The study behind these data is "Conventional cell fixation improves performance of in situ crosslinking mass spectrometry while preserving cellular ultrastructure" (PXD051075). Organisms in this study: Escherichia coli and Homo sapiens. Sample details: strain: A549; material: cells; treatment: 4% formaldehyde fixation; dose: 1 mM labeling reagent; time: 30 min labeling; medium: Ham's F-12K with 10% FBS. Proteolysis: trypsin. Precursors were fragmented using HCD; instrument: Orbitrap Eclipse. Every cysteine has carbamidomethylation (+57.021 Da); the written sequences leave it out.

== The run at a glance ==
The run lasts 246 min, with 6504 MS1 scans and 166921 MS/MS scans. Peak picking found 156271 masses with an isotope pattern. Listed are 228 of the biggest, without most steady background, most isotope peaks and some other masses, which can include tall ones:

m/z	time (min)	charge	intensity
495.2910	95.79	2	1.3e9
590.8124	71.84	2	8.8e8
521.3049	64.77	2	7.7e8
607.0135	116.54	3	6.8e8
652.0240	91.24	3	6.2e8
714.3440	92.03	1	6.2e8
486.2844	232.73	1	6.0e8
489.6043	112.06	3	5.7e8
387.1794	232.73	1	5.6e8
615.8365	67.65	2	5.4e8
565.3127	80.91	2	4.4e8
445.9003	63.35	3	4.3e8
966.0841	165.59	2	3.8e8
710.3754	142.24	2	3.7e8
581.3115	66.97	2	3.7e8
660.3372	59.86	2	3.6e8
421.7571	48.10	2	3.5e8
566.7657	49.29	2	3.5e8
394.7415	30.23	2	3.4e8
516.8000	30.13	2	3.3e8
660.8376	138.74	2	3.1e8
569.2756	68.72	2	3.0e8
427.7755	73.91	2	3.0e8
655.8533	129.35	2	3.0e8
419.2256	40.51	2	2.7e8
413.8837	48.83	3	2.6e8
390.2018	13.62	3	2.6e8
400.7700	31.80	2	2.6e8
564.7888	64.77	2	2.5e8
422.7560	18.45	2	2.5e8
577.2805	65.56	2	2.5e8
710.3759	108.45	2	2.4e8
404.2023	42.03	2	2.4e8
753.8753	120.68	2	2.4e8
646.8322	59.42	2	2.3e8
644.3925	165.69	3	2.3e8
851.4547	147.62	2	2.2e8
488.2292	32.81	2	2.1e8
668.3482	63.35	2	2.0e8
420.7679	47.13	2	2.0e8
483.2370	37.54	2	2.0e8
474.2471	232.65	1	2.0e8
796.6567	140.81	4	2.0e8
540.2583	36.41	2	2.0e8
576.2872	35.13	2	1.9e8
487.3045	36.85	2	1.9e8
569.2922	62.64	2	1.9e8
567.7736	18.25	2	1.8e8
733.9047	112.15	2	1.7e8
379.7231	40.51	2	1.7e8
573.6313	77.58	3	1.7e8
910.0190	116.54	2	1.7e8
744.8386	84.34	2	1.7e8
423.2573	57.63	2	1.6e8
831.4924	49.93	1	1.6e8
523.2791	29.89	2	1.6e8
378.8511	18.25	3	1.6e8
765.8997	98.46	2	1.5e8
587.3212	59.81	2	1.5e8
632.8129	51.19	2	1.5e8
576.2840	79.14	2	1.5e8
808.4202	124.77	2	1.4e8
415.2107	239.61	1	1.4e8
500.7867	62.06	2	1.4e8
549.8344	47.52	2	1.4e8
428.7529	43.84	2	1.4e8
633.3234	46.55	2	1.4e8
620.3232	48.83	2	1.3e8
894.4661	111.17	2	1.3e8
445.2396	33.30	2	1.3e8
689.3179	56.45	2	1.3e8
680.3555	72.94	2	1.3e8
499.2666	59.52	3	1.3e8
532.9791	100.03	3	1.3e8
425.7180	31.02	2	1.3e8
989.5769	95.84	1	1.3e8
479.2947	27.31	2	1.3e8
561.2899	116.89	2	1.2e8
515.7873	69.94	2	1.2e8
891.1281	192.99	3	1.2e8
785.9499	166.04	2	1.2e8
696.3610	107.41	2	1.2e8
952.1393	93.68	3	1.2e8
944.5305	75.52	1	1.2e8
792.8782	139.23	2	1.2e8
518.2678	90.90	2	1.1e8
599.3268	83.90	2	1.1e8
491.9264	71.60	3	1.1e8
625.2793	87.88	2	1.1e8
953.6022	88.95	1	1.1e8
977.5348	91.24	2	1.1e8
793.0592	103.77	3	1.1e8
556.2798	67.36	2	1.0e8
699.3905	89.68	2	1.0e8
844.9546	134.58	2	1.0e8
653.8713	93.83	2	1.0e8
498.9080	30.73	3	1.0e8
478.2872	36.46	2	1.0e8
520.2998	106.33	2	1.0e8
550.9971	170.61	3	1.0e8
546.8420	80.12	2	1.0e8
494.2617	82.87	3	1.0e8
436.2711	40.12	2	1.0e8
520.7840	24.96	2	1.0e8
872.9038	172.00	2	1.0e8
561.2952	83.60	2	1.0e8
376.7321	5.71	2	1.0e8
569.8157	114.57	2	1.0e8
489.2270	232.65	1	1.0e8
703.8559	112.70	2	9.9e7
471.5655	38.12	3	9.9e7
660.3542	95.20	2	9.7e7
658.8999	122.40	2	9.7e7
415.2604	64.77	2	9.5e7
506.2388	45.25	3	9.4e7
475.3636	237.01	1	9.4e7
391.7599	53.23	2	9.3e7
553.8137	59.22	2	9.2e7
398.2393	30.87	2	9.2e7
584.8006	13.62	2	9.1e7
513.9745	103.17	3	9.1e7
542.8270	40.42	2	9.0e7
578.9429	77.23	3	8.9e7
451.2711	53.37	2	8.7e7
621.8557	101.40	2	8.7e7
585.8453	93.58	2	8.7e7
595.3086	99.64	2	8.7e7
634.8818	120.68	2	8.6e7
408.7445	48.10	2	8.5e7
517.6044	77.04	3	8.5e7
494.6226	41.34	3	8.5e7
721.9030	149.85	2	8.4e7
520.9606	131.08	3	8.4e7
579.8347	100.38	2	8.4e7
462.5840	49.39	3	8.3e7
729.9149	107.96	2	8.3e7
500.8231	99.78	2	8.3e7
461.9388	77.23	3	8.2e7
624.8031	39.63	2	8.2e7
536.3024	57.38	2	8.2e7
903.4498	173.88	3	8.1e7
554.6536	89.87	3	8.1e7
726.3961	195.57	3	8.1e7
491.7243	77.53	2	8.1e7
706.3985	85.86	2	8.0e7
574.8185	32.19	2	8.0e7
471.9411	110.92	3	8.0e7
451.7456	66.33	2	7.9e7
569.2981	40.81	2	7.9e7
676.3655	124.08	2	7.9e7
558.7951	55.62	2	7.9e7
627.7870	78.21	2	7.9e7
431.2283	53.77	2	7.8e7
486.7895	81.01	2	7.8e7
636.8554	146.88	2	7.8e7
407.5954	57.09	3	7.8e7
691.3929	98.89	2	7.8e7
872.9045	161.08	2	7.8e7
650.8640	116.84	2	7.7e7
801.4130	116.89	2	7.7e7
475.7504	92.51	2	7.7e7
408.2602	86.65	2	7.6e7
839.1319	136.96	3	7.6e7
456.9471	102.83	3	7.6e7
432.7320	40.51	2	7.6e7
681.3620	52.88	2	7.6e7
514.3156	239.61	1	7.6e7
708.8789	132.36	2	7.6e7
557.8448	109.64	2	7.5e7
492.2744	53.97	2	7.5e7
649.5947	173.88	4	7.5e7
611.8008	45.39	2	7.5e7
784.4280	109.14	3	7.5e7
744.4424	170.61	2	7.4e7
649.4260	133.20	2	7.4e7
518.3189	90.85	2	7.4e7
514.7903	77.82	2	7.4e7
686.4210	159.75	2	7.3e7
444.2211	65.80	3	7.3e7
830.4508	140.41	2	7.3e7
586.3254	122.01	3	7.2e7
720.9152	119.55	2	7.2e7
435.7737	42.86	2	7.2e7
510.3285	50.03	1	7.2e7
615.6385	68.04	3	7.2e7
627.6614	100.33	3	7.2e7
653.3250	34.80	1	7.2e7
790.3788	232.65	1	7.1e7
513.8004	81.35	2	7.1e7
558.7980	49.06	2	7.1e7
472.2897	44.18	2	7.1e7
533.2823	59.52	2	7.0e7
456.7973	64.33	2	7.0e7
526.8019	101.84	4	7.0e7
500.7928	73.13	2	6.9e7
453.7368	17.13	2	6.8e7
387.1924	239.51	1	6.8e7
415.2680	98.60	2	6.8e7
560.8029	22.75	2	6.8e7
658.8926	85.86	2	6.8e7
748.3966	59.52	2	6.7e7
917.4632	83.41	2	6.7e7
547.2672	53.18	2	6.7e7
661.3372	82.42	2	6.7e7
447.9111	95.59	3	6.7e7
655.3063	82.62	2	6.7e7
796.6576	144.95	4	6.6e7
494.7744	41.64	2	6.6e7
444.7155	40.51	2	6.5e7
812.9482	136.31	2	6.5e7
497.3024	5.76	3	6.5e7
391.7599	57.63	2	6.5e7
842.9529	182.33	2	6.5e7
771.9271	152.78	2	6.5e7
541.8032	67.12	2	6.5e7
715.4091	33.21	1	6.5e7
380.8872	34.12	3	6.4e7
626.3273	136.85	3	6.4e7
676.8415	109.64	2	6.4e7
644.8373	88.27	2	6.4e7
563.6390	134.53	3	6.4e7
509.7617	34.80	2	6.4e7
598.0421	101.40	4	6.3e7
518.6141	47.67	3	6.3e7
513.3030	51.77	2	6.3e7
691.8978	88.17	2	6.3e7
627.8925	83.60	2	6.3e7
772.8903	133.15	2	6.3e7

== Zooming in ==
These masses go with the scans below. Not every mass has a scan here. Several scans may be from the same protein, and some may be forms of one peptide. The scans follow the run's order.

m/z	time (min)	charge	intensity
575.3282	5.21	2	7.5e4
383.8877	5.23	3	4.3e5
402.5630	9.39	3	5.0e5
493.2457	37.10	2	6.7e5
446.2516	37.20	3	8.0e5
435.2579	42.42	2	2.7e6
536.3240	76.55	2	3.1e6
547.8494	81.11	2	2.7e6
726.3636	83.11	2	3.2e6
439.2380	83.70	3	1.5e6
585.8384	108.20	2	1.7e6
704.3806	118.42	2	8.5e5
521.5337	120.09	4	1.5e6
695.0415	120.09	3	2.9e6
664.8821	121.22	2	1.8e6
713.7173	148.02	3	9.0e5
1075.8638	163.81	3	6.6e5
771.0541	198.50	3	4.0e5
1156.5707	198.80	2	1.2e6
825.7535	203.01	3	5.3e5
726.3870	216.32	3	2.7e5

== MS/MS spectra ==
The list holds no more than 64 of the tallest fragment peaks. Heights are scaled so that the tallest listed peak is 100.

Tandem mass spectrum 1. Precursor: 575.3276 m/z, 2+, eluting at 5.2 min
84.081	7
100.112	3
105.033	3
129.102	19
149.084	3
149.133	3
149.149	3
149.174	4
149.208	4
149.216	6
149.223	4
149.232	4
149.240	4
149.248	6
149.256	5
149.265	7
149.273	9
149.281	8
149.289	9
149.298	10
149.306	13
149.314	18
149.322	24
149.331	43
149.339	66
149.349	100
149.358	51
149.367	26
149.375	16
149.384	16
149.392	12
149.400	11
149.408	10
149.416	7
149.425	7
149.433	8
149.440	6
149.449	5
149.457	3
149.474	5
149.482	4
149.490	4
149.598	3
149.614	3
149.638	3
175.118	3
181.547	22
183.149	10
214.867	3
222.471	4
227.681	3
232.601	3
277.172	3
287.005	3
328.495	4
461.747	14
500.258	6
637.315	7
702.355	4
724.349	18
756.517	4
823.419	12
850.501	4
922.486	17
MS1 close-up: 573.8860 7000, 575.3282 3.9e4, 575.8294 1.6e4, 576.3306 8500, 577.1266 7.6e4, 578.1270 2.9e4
Peptide: KVVVSHSTHR (probable, 90%)
Peak assignments:
| m/z | ion |
|---|---|
| 84.081 | immonium K-NH3 |
| 175.118 | y1 |
| 461.747 | y8++ |
| 500.258 | y4 |
| 637.315 | y5 |
| 724.349 | y6 |
| 823.419 | y7 |
| 922.486 | y8 |

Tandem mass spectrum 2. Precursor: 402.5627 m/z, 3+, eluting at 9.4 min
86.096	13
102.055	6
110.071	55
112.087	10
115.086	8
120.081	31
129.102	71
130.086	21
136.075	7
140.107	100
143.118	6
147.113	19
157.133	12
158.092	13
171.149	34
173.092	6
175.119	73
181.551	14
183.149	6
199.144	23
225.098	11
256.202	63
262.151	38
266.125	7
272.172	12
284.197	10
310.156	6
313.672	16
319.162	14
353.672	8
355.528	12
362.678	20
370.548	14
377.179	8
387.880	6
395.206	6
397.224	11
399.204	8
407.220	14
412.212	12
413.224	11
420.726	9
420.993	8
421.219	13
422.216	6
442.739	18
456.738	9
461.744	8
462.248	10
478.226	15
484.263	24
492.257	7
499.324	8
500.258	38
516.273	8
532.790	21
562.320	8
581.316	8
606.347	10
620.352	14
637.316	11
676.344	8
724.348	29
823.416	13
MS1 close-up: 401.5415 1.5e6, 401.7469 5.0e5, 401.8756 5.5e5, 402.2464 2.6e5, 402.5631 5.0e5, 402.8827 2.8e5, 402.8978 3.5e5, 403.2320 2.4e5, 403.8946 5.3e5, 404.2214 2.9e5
Against scan 1, this peptide measures about 56.03 Da heavier. Shared peaks include scan 1's y1, y4, y5, y6, y7 and y8++.
Peptide: K[Propionyl]VVVSHSTHR (likely, 75%)
Peak assignments:
| m/z | ion |
|---|---|
| 110.071 | immonium H |
| 112.087 | immonium R-NH3 |
| 157.133 | a1 |
| 158.092 | y1-NH3 |
| 175.119 | y1 |
| 256.202 | a2 |
| 284.197 | b2 |
| 310.156 | y5-H2O++ |
| 319.162 | y5++ |
| 353.672 | y6-H2O++ |
| 362.678 | y6++ |
| 412.212 | y7++ |
| 413.224 | y3 |
| 461.744 | y8++ |
| 462.248 | y8++ isotope |
| 500.258 | y4 |
| 637.316 | y5 |
| 724.348 | y6 |
| 823.416 | y7 |

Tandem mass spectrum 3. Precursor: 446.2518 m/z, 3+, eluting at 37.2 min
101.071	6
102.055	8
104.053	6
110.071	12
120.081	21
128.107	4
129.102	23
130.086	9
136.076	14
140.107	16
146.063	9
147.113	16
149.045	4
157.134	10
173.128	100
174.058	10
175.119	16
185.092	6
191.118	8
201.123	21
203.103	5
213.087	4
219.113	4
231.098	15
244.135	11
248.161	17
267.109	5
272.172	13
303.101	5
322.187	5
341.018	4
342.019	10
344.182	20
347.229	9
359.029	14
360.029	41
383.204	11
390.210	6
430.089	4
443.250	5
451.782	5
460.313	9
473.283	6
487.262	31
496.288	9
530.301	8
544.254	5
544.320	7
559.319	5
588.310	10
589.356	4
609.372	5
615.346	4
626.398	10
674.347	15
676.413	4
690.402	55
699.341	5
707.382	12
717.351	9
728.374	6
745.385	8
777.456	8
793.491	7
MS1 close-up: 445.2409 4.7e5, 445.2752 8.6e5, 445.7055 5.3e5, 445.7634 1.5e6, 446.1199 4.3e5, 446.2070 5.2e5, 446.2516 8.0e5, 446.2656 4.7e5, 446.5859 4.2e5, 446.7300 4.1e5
Peptide: RPEILK[Propionyl]HEMK (possible, 40%)
Peak assignments:
| m/z | ion |
|---|---|
| 102.055 | immonium E |
| 104.053 | immonium M |
| 110.071 | immonium H |
| 129.102 | y1-H2O |
| 130.086 | y1-NH3 |
| 147.113 | y1 |
| 383.204 | b3 |
| 496.288 | b4 |
| 530.301 | b8++ |
| 544.254 | y4 |
| 609.372 | b5 |
| 728.374 | y5 |
| 793.491 | b6 |

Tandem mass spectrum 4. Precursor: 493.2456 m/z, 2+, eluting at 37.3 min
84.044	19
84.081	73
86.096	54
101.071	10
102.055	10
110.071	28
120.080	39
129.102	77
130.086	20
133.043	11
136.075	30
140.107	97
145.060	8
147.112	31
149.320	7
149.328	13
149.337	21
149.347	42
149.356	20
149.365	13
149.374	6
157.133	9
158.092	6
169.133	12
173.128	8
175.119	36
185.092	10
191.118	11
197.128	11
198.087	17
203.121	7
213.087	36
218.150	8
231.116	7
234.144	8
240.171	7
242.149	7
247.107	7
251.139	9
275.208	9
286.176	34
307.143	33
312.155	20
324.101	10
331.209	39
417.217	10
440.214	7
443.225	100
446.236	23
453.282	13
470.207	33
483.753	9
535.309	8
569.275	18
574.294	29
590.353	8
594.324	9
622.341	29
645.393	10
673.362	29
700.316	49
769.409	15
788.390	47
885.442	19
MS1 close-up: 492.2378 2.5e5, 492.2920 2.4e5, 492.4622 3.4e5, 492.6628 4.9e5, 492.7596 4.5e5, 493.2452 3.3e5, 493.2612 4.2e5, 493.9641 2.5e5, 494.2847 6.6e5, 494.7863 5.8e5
Peptide: TK[Propionyl]MVYCK (probable, 90%)
Peak assignments:
| m/z | ion |
|---|---|
| 84.081 | immonium K-NH3 |
| 129.102 | y1-H2O |
| 130.086 | y1-NH3 |
| 133.043 | immonium C(cam) |
| 136.075 | immonium Y |
| 147.112 | y1 |
| 286.176 | b2 |
| 307.143 | y2 |
| 417.217 | b3 |
| 470.207 | y3 |
| 569.275 | y4 |
| 700.316 | y5 |

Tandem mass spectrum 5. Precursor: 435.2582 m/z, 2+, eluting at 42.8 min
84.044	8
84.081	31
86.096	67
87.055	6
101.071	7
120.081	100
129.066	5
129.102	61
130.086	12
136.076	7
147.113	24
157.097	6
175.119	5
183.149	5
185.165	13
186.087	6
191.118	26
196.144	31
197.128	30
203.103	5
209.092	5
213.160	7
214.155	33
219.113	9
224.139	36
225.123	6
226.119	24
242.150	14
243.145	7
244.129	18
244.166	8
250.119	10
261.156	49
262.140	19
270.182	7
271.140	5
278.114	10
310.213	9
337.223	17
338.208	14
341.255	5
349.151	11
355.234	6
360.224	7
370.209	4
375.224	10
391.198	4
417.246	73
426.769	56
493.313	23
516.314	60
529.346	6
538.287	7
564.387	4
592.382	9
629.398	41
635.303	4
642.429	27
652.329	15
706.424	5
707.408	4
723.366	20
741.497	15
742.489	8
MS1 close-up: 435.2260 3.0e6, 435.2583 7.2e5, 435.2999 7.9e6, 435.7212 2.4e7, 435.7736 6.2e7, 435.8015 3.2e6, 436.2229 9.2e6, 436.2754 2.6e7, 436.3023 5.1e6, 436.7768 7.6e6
Peptide: K[Propionyl]GEK[Propionyl]APK (unlikely, 35%)
Peak assignments:
| m/z | ion |
|---|---|
| 84.044 | immonium E-H2O |
| 84.081 | immonium K-NH3 |
| 129.102 | y1-H2O |
| 130.086 | y1-NH3 |
| 147.113 | y1 |
| 214.155 | a2 |
| 224.139 | b2-H2O |
| 225.123 | b2-NH3 |
| 242.150 | b2 |
| 244.166 | y2 |
| 538.287 | b4-NH3 |

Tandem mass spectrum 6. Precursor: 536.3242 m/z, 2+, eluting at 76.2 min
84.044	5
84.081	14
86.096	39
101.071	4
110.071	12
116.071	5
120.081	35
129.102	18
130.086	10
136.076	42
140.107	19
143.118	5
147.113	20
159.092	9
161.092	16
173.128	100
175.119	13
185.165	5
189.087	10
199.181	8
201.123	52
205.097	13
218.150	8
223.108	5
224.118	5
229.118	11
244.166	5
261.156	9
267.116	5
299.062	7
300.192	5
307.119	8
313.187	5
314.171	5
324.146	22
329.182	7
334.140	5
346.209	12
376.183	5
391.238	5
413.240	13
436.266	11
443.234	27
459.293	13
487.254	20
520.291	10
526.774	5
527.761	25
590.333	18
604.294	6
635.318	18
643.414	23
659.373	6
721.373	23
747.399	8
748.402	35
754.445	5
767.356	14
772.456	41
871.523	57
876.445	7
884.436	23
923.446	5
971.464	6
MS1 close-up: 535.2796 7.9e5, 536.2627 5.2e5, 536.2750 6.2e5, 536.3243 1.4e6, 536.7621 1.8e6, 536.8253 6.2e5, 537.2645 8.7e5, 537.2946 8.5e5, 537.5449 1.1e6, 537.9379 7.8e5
Peptide: SIVEK[Propionyl]IQAK (probable, 90%)
Peak assignments:
| m/z | ion |
|---|---|
| 84.044 | immonium E-H2O |
| 84.081 | immonium K-NH3 |
| 86.096 | immonium L/I |
| 101.071 | immonium Q |
| 129.102 | y1-H2O |
| 130.086 | y1-NH3 |
| 147.113 | y1 |
| 173.128 | a2 |
| 201.123 | b2 |
| 218.150 | y2 |
| 229.118 | int(VE) |
| 300.192 | b3 |
| 313.187 | int(IQA) |
| 314.171 | int(EK[Propionyl]) |
| 329.182 | y3-NH3 |
| 346.209 | y3 |
| 413.240 | int(VEK[Propionyl]) |
| 436.266 | y7++ |
| 459.293 | y4 |
| 643.414 | y5 |
| 754.445 | y6-H2O |
| 772.456 | y6 |
| 871.523 | y7 |

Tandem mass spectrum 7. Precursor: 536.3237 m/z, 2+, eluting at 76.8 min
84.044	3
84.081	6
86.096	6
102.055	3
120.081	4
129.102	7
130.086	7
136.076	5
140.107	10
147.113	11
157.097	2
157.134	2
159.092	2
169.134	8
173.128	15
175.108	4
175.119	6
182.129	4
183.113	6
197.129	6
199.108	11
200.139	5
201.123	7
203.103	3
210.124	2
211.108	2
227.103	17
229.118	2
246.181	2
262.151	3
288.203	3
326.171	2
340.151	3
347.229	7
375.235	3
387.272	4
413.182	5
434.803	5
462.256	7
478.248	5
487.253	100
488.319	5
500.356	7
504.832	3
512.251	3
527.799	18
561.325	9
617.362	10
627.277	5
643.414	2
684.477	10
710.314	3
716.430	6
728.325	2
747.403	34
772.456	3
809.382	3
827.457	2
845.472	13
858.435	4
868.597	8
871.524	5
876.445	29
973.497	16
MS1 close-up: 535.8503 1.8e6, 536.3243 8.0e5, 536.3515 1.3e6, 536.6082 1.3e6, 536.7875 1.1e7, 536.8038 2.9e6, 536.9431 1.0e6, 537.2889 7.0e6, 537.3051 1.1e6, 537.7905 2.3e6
Peptide: SIVEK[Propionyl]IQAK (possible, 40%)
Peak assignments:
| m/z | ion |
|---|---|
| 84.044 | immonium E-H2O |
| 84.081 | immonium K-NH3 |
| 86.096 | immonium L/I |
| 102.055 | immonium E |
| 129.102 | y1-H2O |
| 130.086 | y1-NH3 |
| 147.113 | y1 |
| 173.128 | a2 |
| 183.113 | b2-H2O |
| 200.139 | y2-H2O |
| 201.123 | b2 |
| 643.414 | y5 |
| 772.456 | y6 |
| 871.524 | y7 |

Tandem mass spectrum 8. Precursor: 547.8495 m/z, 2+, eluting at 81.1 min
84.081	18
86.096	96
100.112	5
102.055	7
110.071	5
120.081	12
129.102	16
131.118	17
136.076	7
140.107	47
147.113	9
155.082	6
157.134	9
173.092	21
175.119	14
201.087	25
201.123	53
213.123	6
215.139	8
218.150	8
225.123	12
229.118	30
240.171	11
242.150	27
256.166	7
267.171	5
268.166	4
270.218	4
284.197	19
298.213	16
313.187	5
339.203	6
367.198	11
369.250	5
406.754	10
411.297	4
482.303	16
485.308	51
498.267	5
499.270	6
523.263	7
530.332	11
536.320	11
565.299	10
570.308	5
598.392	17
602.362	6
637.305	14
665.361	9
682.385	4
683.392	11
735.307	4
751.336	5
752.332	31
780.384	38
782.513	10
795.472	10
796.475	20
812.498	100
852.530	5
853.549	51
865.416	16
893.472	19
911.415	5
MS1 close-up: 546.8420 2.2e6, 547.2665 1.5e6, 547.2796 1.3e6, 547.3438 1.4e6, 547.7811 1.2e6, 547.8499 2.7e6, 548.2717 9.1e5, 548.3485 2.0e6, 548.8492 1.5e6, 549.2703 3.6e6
Peptide: IQAK[Propionyl]LPGIAK (probable, 90%)
Peak assignments:
| m/z | ion |
|---|---|
| 84.081 | immonium K-NH3 |
| 86.096 | immonium L/I |
| 129.102 | y1-H2O |
| 147.113 | y1 |
| 201.123 | y2-NH3 |
| 218.150 | y2 |
| 225.123 | b2-NH3 |
| 242.150 | b2 |
| 268.166 | int(LPG) |
| 313.187 | b3 |
| 339.203 | int(PGIA) |
| 369.250 | int(AK[Propionyl]L) |
| 485.308 | y5 |
| 598.392 | y6 |
| 782.513 | y7 |
| 853.549 | y8 |

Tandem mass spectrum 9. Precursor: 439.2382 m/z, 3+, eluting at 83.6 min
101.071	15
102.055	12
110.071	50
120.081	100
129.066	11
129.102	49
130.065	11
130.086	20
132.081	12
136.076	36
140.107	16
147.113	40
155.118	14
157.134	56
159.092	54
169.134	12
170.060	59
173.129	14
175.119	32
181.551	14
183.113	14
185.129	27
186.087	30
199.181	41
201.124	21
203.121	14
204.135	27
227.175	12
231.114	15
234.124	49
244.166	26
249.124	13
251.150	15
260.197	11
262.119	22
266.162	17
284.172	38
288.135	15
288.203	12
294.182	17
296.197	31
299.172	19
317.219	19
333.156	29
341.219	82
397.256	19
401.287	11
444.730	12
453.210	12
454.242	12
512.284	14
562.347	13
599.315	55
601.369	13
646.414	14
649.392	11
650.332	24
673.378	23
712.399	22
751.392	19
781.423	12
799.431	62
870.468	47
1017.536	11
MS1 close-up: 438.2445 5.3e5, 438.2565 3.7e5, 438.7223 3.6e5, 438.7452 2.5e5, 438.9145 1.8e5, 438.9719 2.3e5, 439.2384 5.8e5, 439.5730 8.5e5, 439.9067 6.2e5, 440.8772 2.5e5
Peptide: LANFASLSDLHK (confident, 99%)
Peak assignments:
| m/z | ion |
|---|---|
| 110.071 | immonium H |
| 120.081 | immonium F |
| 129.102 | y1-H2O |
| 130.086 | y1-NH3 |
| 147.113 | y1 |
| 157.134 | a2 |
| 185.129 | b2 |
| 266.162 | y2-H2O |
| 284.172 | y2 |
| 299.172 | b3 |
| 333.156 | int(ANF) |
| 397.256 | y3 |
| 453.210 | int(SDLH) |
| 512.284 | y4 |
| 599.315 | y5 |
| 712.399 | y6 |
| 781.423 | y7-H2O |
| 799.431 | y7 |
| 870.468 | y8 |
| 1017.536 | y9 |

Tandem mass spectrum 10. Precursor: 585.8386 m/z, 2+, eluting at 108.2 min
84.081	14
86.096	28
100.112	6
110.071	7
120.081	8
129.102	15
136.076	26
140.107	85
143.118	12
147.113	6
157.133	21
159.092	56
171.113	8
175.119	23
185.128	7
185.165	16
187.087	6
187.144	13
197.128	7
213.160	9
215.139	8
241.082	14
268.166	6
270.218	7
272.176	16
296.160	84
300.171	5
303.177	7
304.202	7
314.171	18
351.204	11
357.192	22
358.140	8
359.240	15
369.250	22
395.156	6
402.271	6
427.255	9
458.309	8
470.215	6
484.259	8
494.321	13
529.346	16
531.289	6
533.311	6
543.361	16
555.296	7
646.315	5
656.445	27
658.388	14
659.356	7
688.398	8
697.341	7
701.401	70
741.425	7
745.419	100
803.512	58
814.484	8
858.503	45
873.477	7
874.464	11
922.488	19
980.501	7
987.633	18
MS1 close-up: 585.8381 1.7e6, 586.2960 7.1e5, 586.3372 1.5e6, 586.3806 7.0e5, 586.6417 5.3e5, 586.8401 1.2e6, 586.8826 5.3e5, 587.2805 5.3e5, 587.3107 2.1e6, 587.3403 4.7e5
Peptide: AVWLPAMK[Propionyl]AK (likely, 75%)
Peak assignments:
| m/z | ion |
|---|---|
| 84.081 | immonium K-NH3 |
| 86.096 | immonium L/I |
| 129.102 | y1-H2O |
| 143.118 | a2 |
| 147.113 | y1 |
| 159.092 | immonium W |
| 171.113 | b2 |
| 351.204 | y6++ |
| 357.192 | b3 |
| 402.271 | y3 |
| 484.259 | int(PAMK[Propionyl]) |
| 533.311 | y4 |
| 555.296 | int(PAMK[Propionyl]A) |
| 701.401 | y6 |
| 814.484 | y7 |

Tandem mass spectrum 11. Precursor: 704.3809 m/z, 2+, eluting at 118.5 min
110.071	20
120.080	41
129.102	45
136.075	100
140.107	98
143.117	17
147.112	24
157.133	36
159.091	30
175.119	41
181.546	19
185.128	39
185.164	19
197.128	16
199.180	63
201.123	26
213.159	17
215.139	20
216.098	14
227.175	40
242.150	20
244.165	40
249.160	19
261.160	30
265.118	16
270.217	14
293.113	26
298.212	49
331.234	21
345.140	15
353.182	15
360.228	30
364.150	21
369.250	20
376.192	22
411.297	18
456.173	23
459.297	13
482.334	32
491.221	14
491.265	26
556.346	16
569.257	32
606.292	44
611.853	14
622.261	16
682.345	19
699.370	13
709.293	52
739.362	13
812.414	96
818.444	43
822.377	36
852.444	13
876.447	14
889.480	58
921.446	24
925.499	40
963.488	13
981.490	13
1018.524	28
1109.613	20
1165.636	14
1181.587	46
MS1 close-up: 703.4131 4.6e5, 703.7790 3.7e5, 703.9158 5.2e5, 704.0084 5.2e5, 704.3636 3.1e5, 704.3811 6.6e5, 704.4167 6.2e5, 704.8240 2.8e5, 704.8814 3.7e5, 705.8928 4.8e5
Peptide: LLYEALVDCK[Propionyl]K (probable, 90%)
Peak assignments:
| m/z | ion |
|---|---|
| 129.102 | y1-H2O |
| 136.075 | immonium Y |
| 147.112 | y1 |
| 199.180 | a2 |
| 227.175 | b2 |
| 331.234 | y2 |
| 353.182 | y5++ |
| 364.150 | int(YEA) |
| 491.265 | y3 |
| 606.292 | y4 |
| 818.444 | y6 |
| 889.480 | y7 |
| 1018.524 | y8 |
| 1181.587 | y9 |

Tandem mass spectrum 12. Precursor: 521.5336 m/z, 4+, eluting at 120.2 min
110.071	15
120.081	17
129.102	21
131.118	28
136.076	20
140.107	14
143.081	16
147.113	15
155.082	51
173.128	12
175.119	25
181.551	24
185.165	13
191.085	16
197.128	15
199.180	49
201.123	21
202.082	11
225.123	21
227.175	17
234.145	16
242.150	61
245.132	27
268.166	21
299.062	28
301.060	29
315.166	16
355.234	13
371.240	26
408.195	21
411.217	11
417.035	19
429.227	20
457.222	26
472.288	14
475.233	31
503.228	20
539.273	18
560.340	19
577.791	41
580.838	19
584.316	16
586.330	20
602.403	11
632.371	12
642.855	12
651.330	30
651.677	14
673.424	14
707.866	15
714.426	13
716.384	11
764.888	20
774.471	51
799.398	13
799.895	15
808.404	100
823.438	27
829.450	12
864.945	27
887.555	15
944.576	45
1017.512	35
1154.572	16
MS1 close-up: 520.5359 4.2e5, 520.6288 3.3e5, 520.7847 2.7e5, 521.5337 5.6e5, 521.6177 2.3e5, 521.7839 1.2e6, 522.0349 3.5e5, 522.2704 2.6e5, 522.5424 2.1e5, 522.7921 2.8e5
Peptide: LQLLSNLFHGMDKNTPVR (confident, 99%)
Peak assignments:
| m/z | ion |
|---|---|
| 110.071 | immonium H |
| 120.081 | immonium F |
| 175.119 | y1 |
| 225.123 | b2-NH3 |
| 242.150 | b2 |
| 315.166 | int(LSN) |
| 355.234 | b3 |
| 371.240 | y3 |
| 472.288 | y4 |
| 539.273 | y14+++ |
| 577.791 | y10++ |
| 586.330 | y5 |
| 651.330 | y11++ |
| 707.866 | y12++ |
| 714.426 | y6 |
| 764.888 | y13++ |
| 799.398 | y14-H2O++ |
| 799.895 | y14-NH3++ |
| 808.404 | y14++ |
| 829.450 | y7 |
| 864.945 | y15++ |
| 1017.512 | y9 |
| 1154.572 | y10 |

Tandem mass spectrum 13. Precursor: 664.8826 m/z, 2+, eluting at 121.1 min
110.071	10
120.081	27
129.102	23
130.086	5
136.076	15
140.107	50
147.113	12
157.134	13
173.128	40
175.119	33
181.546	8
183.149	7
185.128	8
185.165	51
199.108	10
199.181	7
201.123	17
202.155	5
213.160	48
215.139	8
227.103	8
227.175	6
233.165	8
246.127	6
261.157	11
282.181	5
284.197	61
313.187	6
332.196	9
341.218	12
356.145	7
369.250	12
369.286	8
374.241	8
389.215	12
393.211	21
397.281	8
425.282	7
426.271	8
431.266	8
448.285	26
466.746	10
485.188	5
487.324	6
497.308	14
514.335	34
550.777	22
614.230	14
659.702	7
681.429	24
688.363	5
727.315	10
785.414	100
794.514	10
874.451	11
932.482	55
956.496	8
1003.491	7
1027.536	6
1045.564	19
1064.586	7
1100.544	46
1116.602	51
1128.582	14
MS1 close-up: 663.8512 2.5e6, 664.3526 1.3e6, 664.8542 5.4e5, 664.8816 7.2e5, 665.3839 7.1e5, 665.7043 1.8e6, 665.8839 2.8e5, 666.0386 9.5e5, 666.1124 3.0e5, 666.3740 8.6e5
Peptide: IVALFPK[Propionyl]DVDR (probable, 90%)
Peak assignments:
| m/z | ion |
|---|---|
| 120.081 | immonium F |
| 157.134 | int(AL-CO) |
| 175.119 | y1 |
| 185.128 | int(AL) |
| 185.165 | a2 |
| 213.160 | b2 |
| 233.165 | int(LF-CO) |
| 261.157 | int(LF) |
| 282.181 | int(PK[Propionyl]) |
| 284.197 | b3 |
| 332.196 | int(ALF) |
| 369.286 | a4 |
| 389.215 | y3 |
| 393.211 | y6++ |
| 397.281 | b4 |
| 431.266 | int(VALF) |
| 466.746 | y7++ |
| 688.363 | y5 |
| 785.414 | y6 |
| 932.482 | y7 |
| 1045.564 | y8 |
| 1116.602 | y9 |

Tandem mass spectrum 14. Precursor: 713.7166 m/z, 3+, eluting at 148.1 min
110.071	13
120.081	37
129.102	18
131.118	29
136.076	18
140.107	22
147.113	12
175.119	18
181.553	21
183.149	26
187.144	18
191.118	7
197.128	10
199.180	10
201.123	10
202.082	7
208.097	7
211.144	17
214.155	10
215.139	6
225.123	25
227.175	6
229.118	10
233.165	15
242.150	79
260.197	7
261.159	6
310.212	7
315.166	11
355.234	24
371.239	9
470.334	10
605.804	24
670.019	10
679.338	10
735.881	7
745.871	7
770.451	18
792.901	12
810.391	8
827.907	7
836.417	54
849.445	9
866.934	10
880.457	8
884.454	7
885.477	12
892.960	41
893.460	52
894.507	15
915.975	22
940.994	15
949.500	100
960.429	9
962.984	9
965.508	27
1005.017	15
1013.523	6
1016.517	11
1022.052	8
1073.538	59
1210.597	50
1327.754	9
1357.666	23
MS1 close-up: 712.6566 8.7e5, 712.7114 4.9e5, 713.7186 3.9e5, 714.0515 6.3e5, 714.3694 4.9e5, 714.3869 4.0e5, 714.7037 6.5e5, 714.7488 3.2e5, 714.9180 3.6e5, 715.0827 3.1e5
Against scan 12, the neutral mass is about 56.02 Da heavier. Recurring here: that scan's b2, b3, y1 and y3. Moved by the same mass, divided by the ion's charge: that scan's y6 to 770.451, y7 to 885.477, y9 to 1073.538, y10 to 1210.597, y10++ to 605.804.
Peptide: LQLLSNLFHGMDK[Propionyl]NTPVR (likely, 65%)
Peak assignments:
| m/z | ion |
|---|---|
| 110.071 | immonium H |
| 120.081 | immonium F |
| 175.119 | y1 |
| 197.128 | int(PV) |
| 199.180 | int(LL-CO) |
| 201.123 | int(LS) |
| 202.082 | int(SN) |
| 214.155 | a2 |
| 225.123 | b2-NH3 |
| 227.175 | int(LL) |
| 233.165 | int(LF-CO) |
| 242.150 | b2 |
| 261.159 | int(LF) |
| 315.166 | int(LSN) |
| 355.234 | b3 |
| 371.239 | y3 |
| 605.804 | y10++ |
| 679.338 | y11++ |
| 735.881 | y12++ |
| 770.451 | y6 |
| 792.901 | y13++ |
| 827.907 | y14-NH3++ |
| 836.417 | y14++ |
| 885.477 | y7 |
| 892.960 | y15++ |
| 893.460 | y15++ isotope |
| 940.994 | y16-NH3++ |
| 949.500 | y16++ |
| 1005.017 | y17-NH3++ |
| 1013.523 | y17++ |
| 1016.517 | y8 |
| 1073.538 | y9 |
| 1210.597 | y10 |
| 1357.666 | y11 |

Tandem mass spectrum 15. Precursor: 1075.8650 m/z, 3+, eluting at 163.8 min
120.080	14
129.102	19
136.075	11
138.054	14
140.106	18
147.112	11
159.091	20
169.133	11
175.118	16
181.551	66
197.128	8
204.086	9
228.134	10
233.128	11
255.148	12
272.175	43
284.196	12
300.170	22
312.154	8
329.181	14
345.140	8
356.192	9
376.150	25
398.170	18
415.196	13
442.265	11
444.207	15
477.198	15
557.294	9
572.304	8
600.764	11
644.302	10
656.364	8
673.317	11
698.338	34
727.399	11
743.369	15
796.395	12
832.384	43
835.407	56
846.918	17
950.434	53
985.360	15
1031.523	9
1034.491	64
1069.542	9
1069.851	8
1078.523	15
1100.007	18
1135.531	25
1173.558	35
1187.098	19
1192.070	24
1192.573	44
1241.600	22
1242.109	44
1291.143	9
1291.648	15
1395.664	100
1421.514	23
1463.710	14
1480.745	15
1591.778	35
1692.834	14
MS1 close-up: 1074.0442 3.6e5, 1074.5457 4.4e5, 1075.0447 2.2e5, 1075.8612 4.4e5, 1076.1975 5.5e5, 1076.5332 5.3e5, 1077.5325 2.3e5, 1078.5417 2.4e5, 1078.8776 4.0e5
Peptide: WIDTQVVLALPYDTPVPGYM[Oxidation]NNTVNTMR isolated at M+1 (probable, 85%)
Peak assignments:
| m/z | ion |
|---|---|
| 136.075 | immonium Y |
| 159.091 | immonium W |
| 175.118 | y1 |
| 272.175 | a2 |
| 284.196 | int(VLA) |
| 300.170 | b2 |
| 329.181 | int(TQV) |
| 345.140 | int(DTQ) |
| 376.150 | int(PYD) |
| 415.196 | b3 |
| 444.207 | int(DTQV) |
| 477.198 | int(PYDT) |
| 644.302 | b5 |
| 673.317 | int(PYDTPV) |
| 743.369 | b6 |
| 835.407 | y7 |
| 1069.851 | precursor-NH3+++ |
| 1100.007 | y19++ |
| 1135.531 | y20++ |
| 1192.070 | y21++ |
| 1192.573 | y21++ isotope |
| 1241.600 | y22++ |
| 1242.109 | y22++ isotope |
| 1291.143 | y23++ |
| 1291.648 | y23++ isotope |

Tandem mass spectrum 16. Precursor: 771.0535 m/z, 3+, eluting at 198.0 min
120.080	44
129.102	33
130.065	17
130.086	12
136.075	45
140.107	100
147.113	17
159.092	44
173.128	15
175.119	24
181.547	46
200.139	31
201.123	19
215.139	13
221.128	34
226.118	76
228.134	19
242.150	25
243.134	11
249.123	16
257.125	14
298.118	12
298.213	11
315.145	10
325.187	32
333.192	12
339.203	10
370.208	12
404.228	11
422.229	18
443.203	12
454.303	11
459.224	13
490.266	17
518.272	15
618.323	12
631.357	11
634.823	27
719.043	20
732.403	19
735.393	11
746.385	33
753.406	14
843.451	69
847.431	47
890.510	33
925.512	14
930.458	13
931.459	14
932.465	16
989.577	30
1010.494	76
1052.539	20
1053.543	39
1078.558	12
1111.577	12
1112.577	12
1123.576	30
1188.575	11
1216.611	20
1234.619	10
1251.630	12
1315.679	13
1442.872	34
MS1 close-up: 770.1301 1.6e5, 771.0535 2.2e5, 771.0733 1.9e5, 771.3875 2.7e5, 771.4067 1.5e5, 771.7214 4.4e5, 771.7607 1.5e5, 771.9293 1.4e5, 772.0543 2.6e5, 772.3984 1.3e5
Peptide: TFGK[Propionyl]QQWQQLYDTLNAWK (probable, 90%)
Peak assignments:
| m/z | ion |
|---|---|
| 120.080 | immonium F |
| 129.102 | y1-H2O |
| 130.086 | y1-NH3 |
| 136.075 | immonium Y |
| 147.113 | y1 |
| 159.092 | immonium W |
| 221.128 | a2 |
| 249.123 | b2 |
| 333.192 | y2 |
| 370.208 | int(GK[Propionyl]Q) |
| 404.228 | y3 |
| 443.203 | int(QQW) |
| 490.266 | b4 |
| 518.272 | y4 |
| 618.323 | b5 |
| 631.357 | y5 |
| 732.403 | y6 |
| 746.385 | b6 |
| 847.431 | y7 |
| 932.465 | b7 |
| 1010.494 | y8 |
| 1123.576 | y9 |
| 1188.575 | b9 |
| 1234.619 | y10-NH3 |
| 1251.630 | y10 |

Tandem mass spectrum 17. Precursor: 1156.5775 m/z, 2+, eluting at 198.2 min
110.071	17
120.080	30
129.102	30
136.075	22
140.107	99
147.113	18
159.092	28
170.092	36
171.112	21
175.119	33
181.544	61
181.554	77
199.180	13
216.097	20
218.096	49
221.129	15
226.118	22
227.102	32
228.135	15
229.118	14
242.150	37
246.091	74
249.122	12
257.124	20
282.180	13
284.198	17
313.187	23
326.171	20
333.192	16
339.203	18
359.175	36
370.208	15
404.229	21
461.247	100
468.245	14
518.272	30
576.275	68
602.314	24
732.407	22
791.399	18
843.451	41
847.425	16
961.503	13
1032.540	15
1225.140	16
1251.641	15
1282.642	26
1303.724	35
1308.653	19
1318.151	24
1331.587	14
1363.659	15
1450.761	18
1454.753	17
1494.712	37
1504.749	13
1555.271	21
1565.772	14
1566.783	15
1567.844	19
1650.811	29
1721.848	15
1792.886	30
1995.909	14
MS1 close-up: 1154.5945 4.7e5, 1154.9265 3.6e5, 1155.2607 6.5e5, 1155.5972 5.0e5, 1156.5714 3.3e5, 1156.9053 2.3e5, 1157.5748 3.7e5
Peptide: TFGK[Propionyl]QQWQQLYDTLNAWK isolated at M+1 (possible, 40%)
Peak assignments:
| m/z | ion |
|---|---|
| 120.080 | immonium F |
| 129.102 | y1-H2O |
| 136.075 | immonium Y |
| 147.113 | y1 |
| 159.092 | immonium W |
| 221.129 | a2 |
| 249.122 | b2 |
| 333.192 | y2 |
| 404.229 | y3 |
| 518.272 | y4 |
| 732.407 | y6 |
| 847.425 | y7 |
| 1251.641 | y10 |
| 1565.772 | y12 |
| 1566.783 | y12 isotope |

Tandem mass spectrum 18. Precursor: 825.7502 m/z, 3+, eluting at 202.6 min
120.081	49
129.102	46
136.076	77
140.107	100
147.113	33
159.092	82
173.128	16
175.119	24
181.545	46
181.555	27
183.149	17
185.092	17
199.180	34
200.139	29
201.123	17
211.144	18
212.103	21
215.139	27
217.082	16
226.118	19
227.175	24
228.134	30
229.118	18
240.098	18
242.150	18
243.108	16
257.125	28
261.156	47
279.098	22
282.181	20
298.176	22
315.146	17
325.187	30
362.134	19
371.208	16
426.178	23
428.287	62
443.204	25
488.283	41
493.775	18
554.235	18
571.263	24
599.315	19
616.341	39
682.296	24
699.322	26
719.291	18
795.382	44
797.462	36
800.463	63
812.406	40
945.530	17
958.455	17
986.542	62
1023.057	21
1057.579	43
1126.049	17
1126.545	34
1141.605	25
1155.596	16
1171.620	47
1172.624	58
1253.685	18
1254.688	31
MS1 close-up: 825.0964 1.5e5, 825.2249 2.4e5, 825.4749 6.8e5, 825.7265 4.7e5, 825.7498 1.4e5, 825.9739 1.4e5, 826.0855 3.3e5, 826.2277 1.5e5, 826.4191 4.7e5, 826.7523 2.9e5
Peptide: QQWQQLYDTLNAWK[Propionyl]QNLNK (probable, 90%)
Peak assignments:
| m/z | ion |
|---|---|
| 129.102 | y1-H2O |
| 136.076 | immonium Y |
| 147.113 | y1 |
| 159.092 | immonium W |
| 200.139 | int(LN-CO) |
| 215.139 | int(TL) |
| 217.082 | int(DT) |
| 228.134 | int(LN) |
| 240.098 | b2-NH3 |
| 242.150 | int(QL) |
| 243.108 | int(QN) |
| 257.125 | b2 |
| 261.156 | y2 |
| 279.098 | int(YD) |
| 315.146 | int(QW) |
| 371.208 | int(WK[Propionyl]) |
| 426.178 | b3-NH3 |
| 443.204 | b3 |
| 488.283 | y4 |
| 493.775 | y7++ |
| 554.235 | b4-NH3 |
| 571.263 | b4 |
| 599.315 | y5-NH3 |
| 616.341 | y5 |
| 682.296 | b5-NH3 |
| 699.322 | b5 |
| 795.382 | b6-NH3 |
| 800.463 | y6 |
| 812.406 | b6 |
| 986.542 | y7 |
| 1057.579 | y8 |
| 1171.620 | y9 |
| 1172.624 | y9 isotope |

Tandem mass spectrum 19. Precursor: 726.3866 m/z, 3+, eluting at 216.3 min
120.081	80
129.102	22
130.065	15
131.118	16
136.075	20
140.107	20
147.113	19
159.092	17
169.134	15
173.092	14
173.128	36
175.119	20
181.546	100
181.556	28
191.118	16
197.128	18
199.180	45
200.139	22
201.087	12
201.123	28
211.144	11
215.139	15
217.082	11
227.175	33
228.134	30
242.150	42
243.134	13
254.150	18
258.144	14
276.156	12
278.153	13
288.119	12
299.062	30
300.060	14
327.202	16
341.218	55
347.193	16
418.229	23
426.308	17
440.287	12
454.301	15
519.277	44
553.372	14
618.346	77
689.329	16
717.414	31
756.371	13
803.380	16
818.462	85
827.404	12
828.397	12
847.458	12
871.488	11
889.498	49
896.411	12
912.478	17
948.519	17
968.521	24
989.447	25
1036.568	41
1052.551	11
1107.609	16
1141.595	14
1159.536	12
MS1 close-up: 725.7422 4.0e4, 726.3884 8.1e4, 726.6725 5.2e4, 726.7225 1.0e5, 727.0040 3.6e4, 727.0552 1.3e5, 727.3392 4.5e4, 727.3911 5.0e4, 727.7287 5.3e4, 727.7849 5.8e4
Peptide: LINLVDWSEAFATVVTAAEK (confident, 99%)
Peak assignments:
| m/z | ion |
|---|---|
| 120.081 | immonium F |
| 129.102 | y1-H2O |
| 147.113 | y1 |
| 159.092 | immonium W |
| 173.092 | int(AT) |
| 173.128 | int(TV-CO) |
| 199.180 | a2 |
| 200.139 | int(IN-CO) |
| 201.087 | int(EA) |
| 201.123 | int(TV) |
| 217.082 | int(SE) |
| 227.175 | b2 |
| 228.134 | int(IN) |
| 258.144 | y2-H2O |
| 276.156 | y2 |
| 288.119 | int(SEA) |
| 327.202 | int(NLV) |
| 341.218 | b3 |
| 347.193 | y3 |
| 418.229 | y4 |
| 426.308 | a4 |
| 440.287 | int(INLV) |
| 454.301 | b4 |
| 519.277 | y5 |
| 553.372 | b5 |
| 618.346 | y6 |
| 717.414 | y7 |
| 818.462 | y8 |
| 871.488 | y9-H2O |
| 889.498 | y9 |
| 1036.568 | y10 |
| 1052.551 | b9-H2O |
| 1107.609 | y11 |
| 1141.595 | b10 |

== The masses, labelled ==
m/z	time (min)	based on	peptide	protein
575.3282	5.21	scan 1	KVVVSHSTHR	EIF3M
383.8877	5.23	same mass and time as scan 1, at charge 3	KVVVSHSTHR	EIF3M
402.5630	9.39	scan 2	K[Propionyl]VVVSHSTHR (uncertain)	EIF3M, if the peptide is right
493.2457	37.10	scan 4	TK[Propionyl]MVYCK	EIF3M
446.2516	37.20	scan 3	RPEILK[Propionyl]HEMK (only a guess)	AP1B1, if the peptide is right
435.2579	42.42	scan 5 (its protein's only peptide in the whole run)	K[Propionyl]GEK[Propionyl]APK (only a guess)	STX8, if the peptide is right (rests on one peptide)
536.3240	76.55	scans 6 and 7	SIVEK[Propionyl]IQAK	RTN3
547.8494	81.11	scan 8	IQAK[Propionyl]LPGIAK	RTN3
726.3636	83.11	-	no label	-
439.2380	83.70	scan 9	LANFASLSDLHK	NUDT19
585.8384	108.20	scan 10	AVWLPAMK[Propionyl]AK (uncertain)	AP1B1, if the peptide is right
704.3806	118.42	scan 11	LLYEALVDCK[Propionyl]K	EIF3M
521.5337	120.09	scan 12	LQLLSNLFHGMDKNTPVR	EIF3M
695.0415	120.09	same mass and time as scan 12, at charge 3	LQLLSNLFHGMDKNTPVR	EIF3M
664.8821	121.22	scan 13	IVALFPK[Propionyl]DVDR	PYGL
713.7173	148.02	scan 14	LQLLSNLFHGMDK[Propionyl]NTPVR (uncertain)	EIF3M, if the peptide is right
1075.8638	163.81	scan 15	WIDTQVVLALPYDTPVPGYM[Oxidation]NNTVNTMR isolated at M+1	PYGL
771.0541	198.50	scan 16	TFGK[Propionyl]QQWQQLYDTLNAWK	EIF3M
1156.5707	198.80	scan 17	TFGK[Propionyl]QQWQQLYDTLNAWK isolated at M+1 (only a guess)	EIF3M, if the peptide is right
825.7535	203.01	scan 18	QQWQQLYDTLNAWK[Propionyl]QNLNK	EIF3M
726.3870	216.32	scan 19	LINLVDWSEAFATVVTAAEK	ORC3

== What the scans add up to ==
- Scans 1, 4, 11, 12, 16 and 18: 6 peptides of Eukaryotic translation initiation factor 3 subunit M (EIF3M, Q7L2H7). These scans cover residues 103-120, 167-177, 318-324 and 331-363 of its 374 residues. Scans 2, 14 and 17 may belong here too.
- Scans 6 and 8: 2 peptides of Reticulon-3 (RTN3, O95197). These scans cover residues 1014-1028 of its 1032 residues. Scan 7 may belong here too.
- Scans 13 and 15: 2 peptides of Glycogen phosphorylase, liver form (PYGL, P06737). These scans cover residues 216-243 and 415-425 of its 847 residues.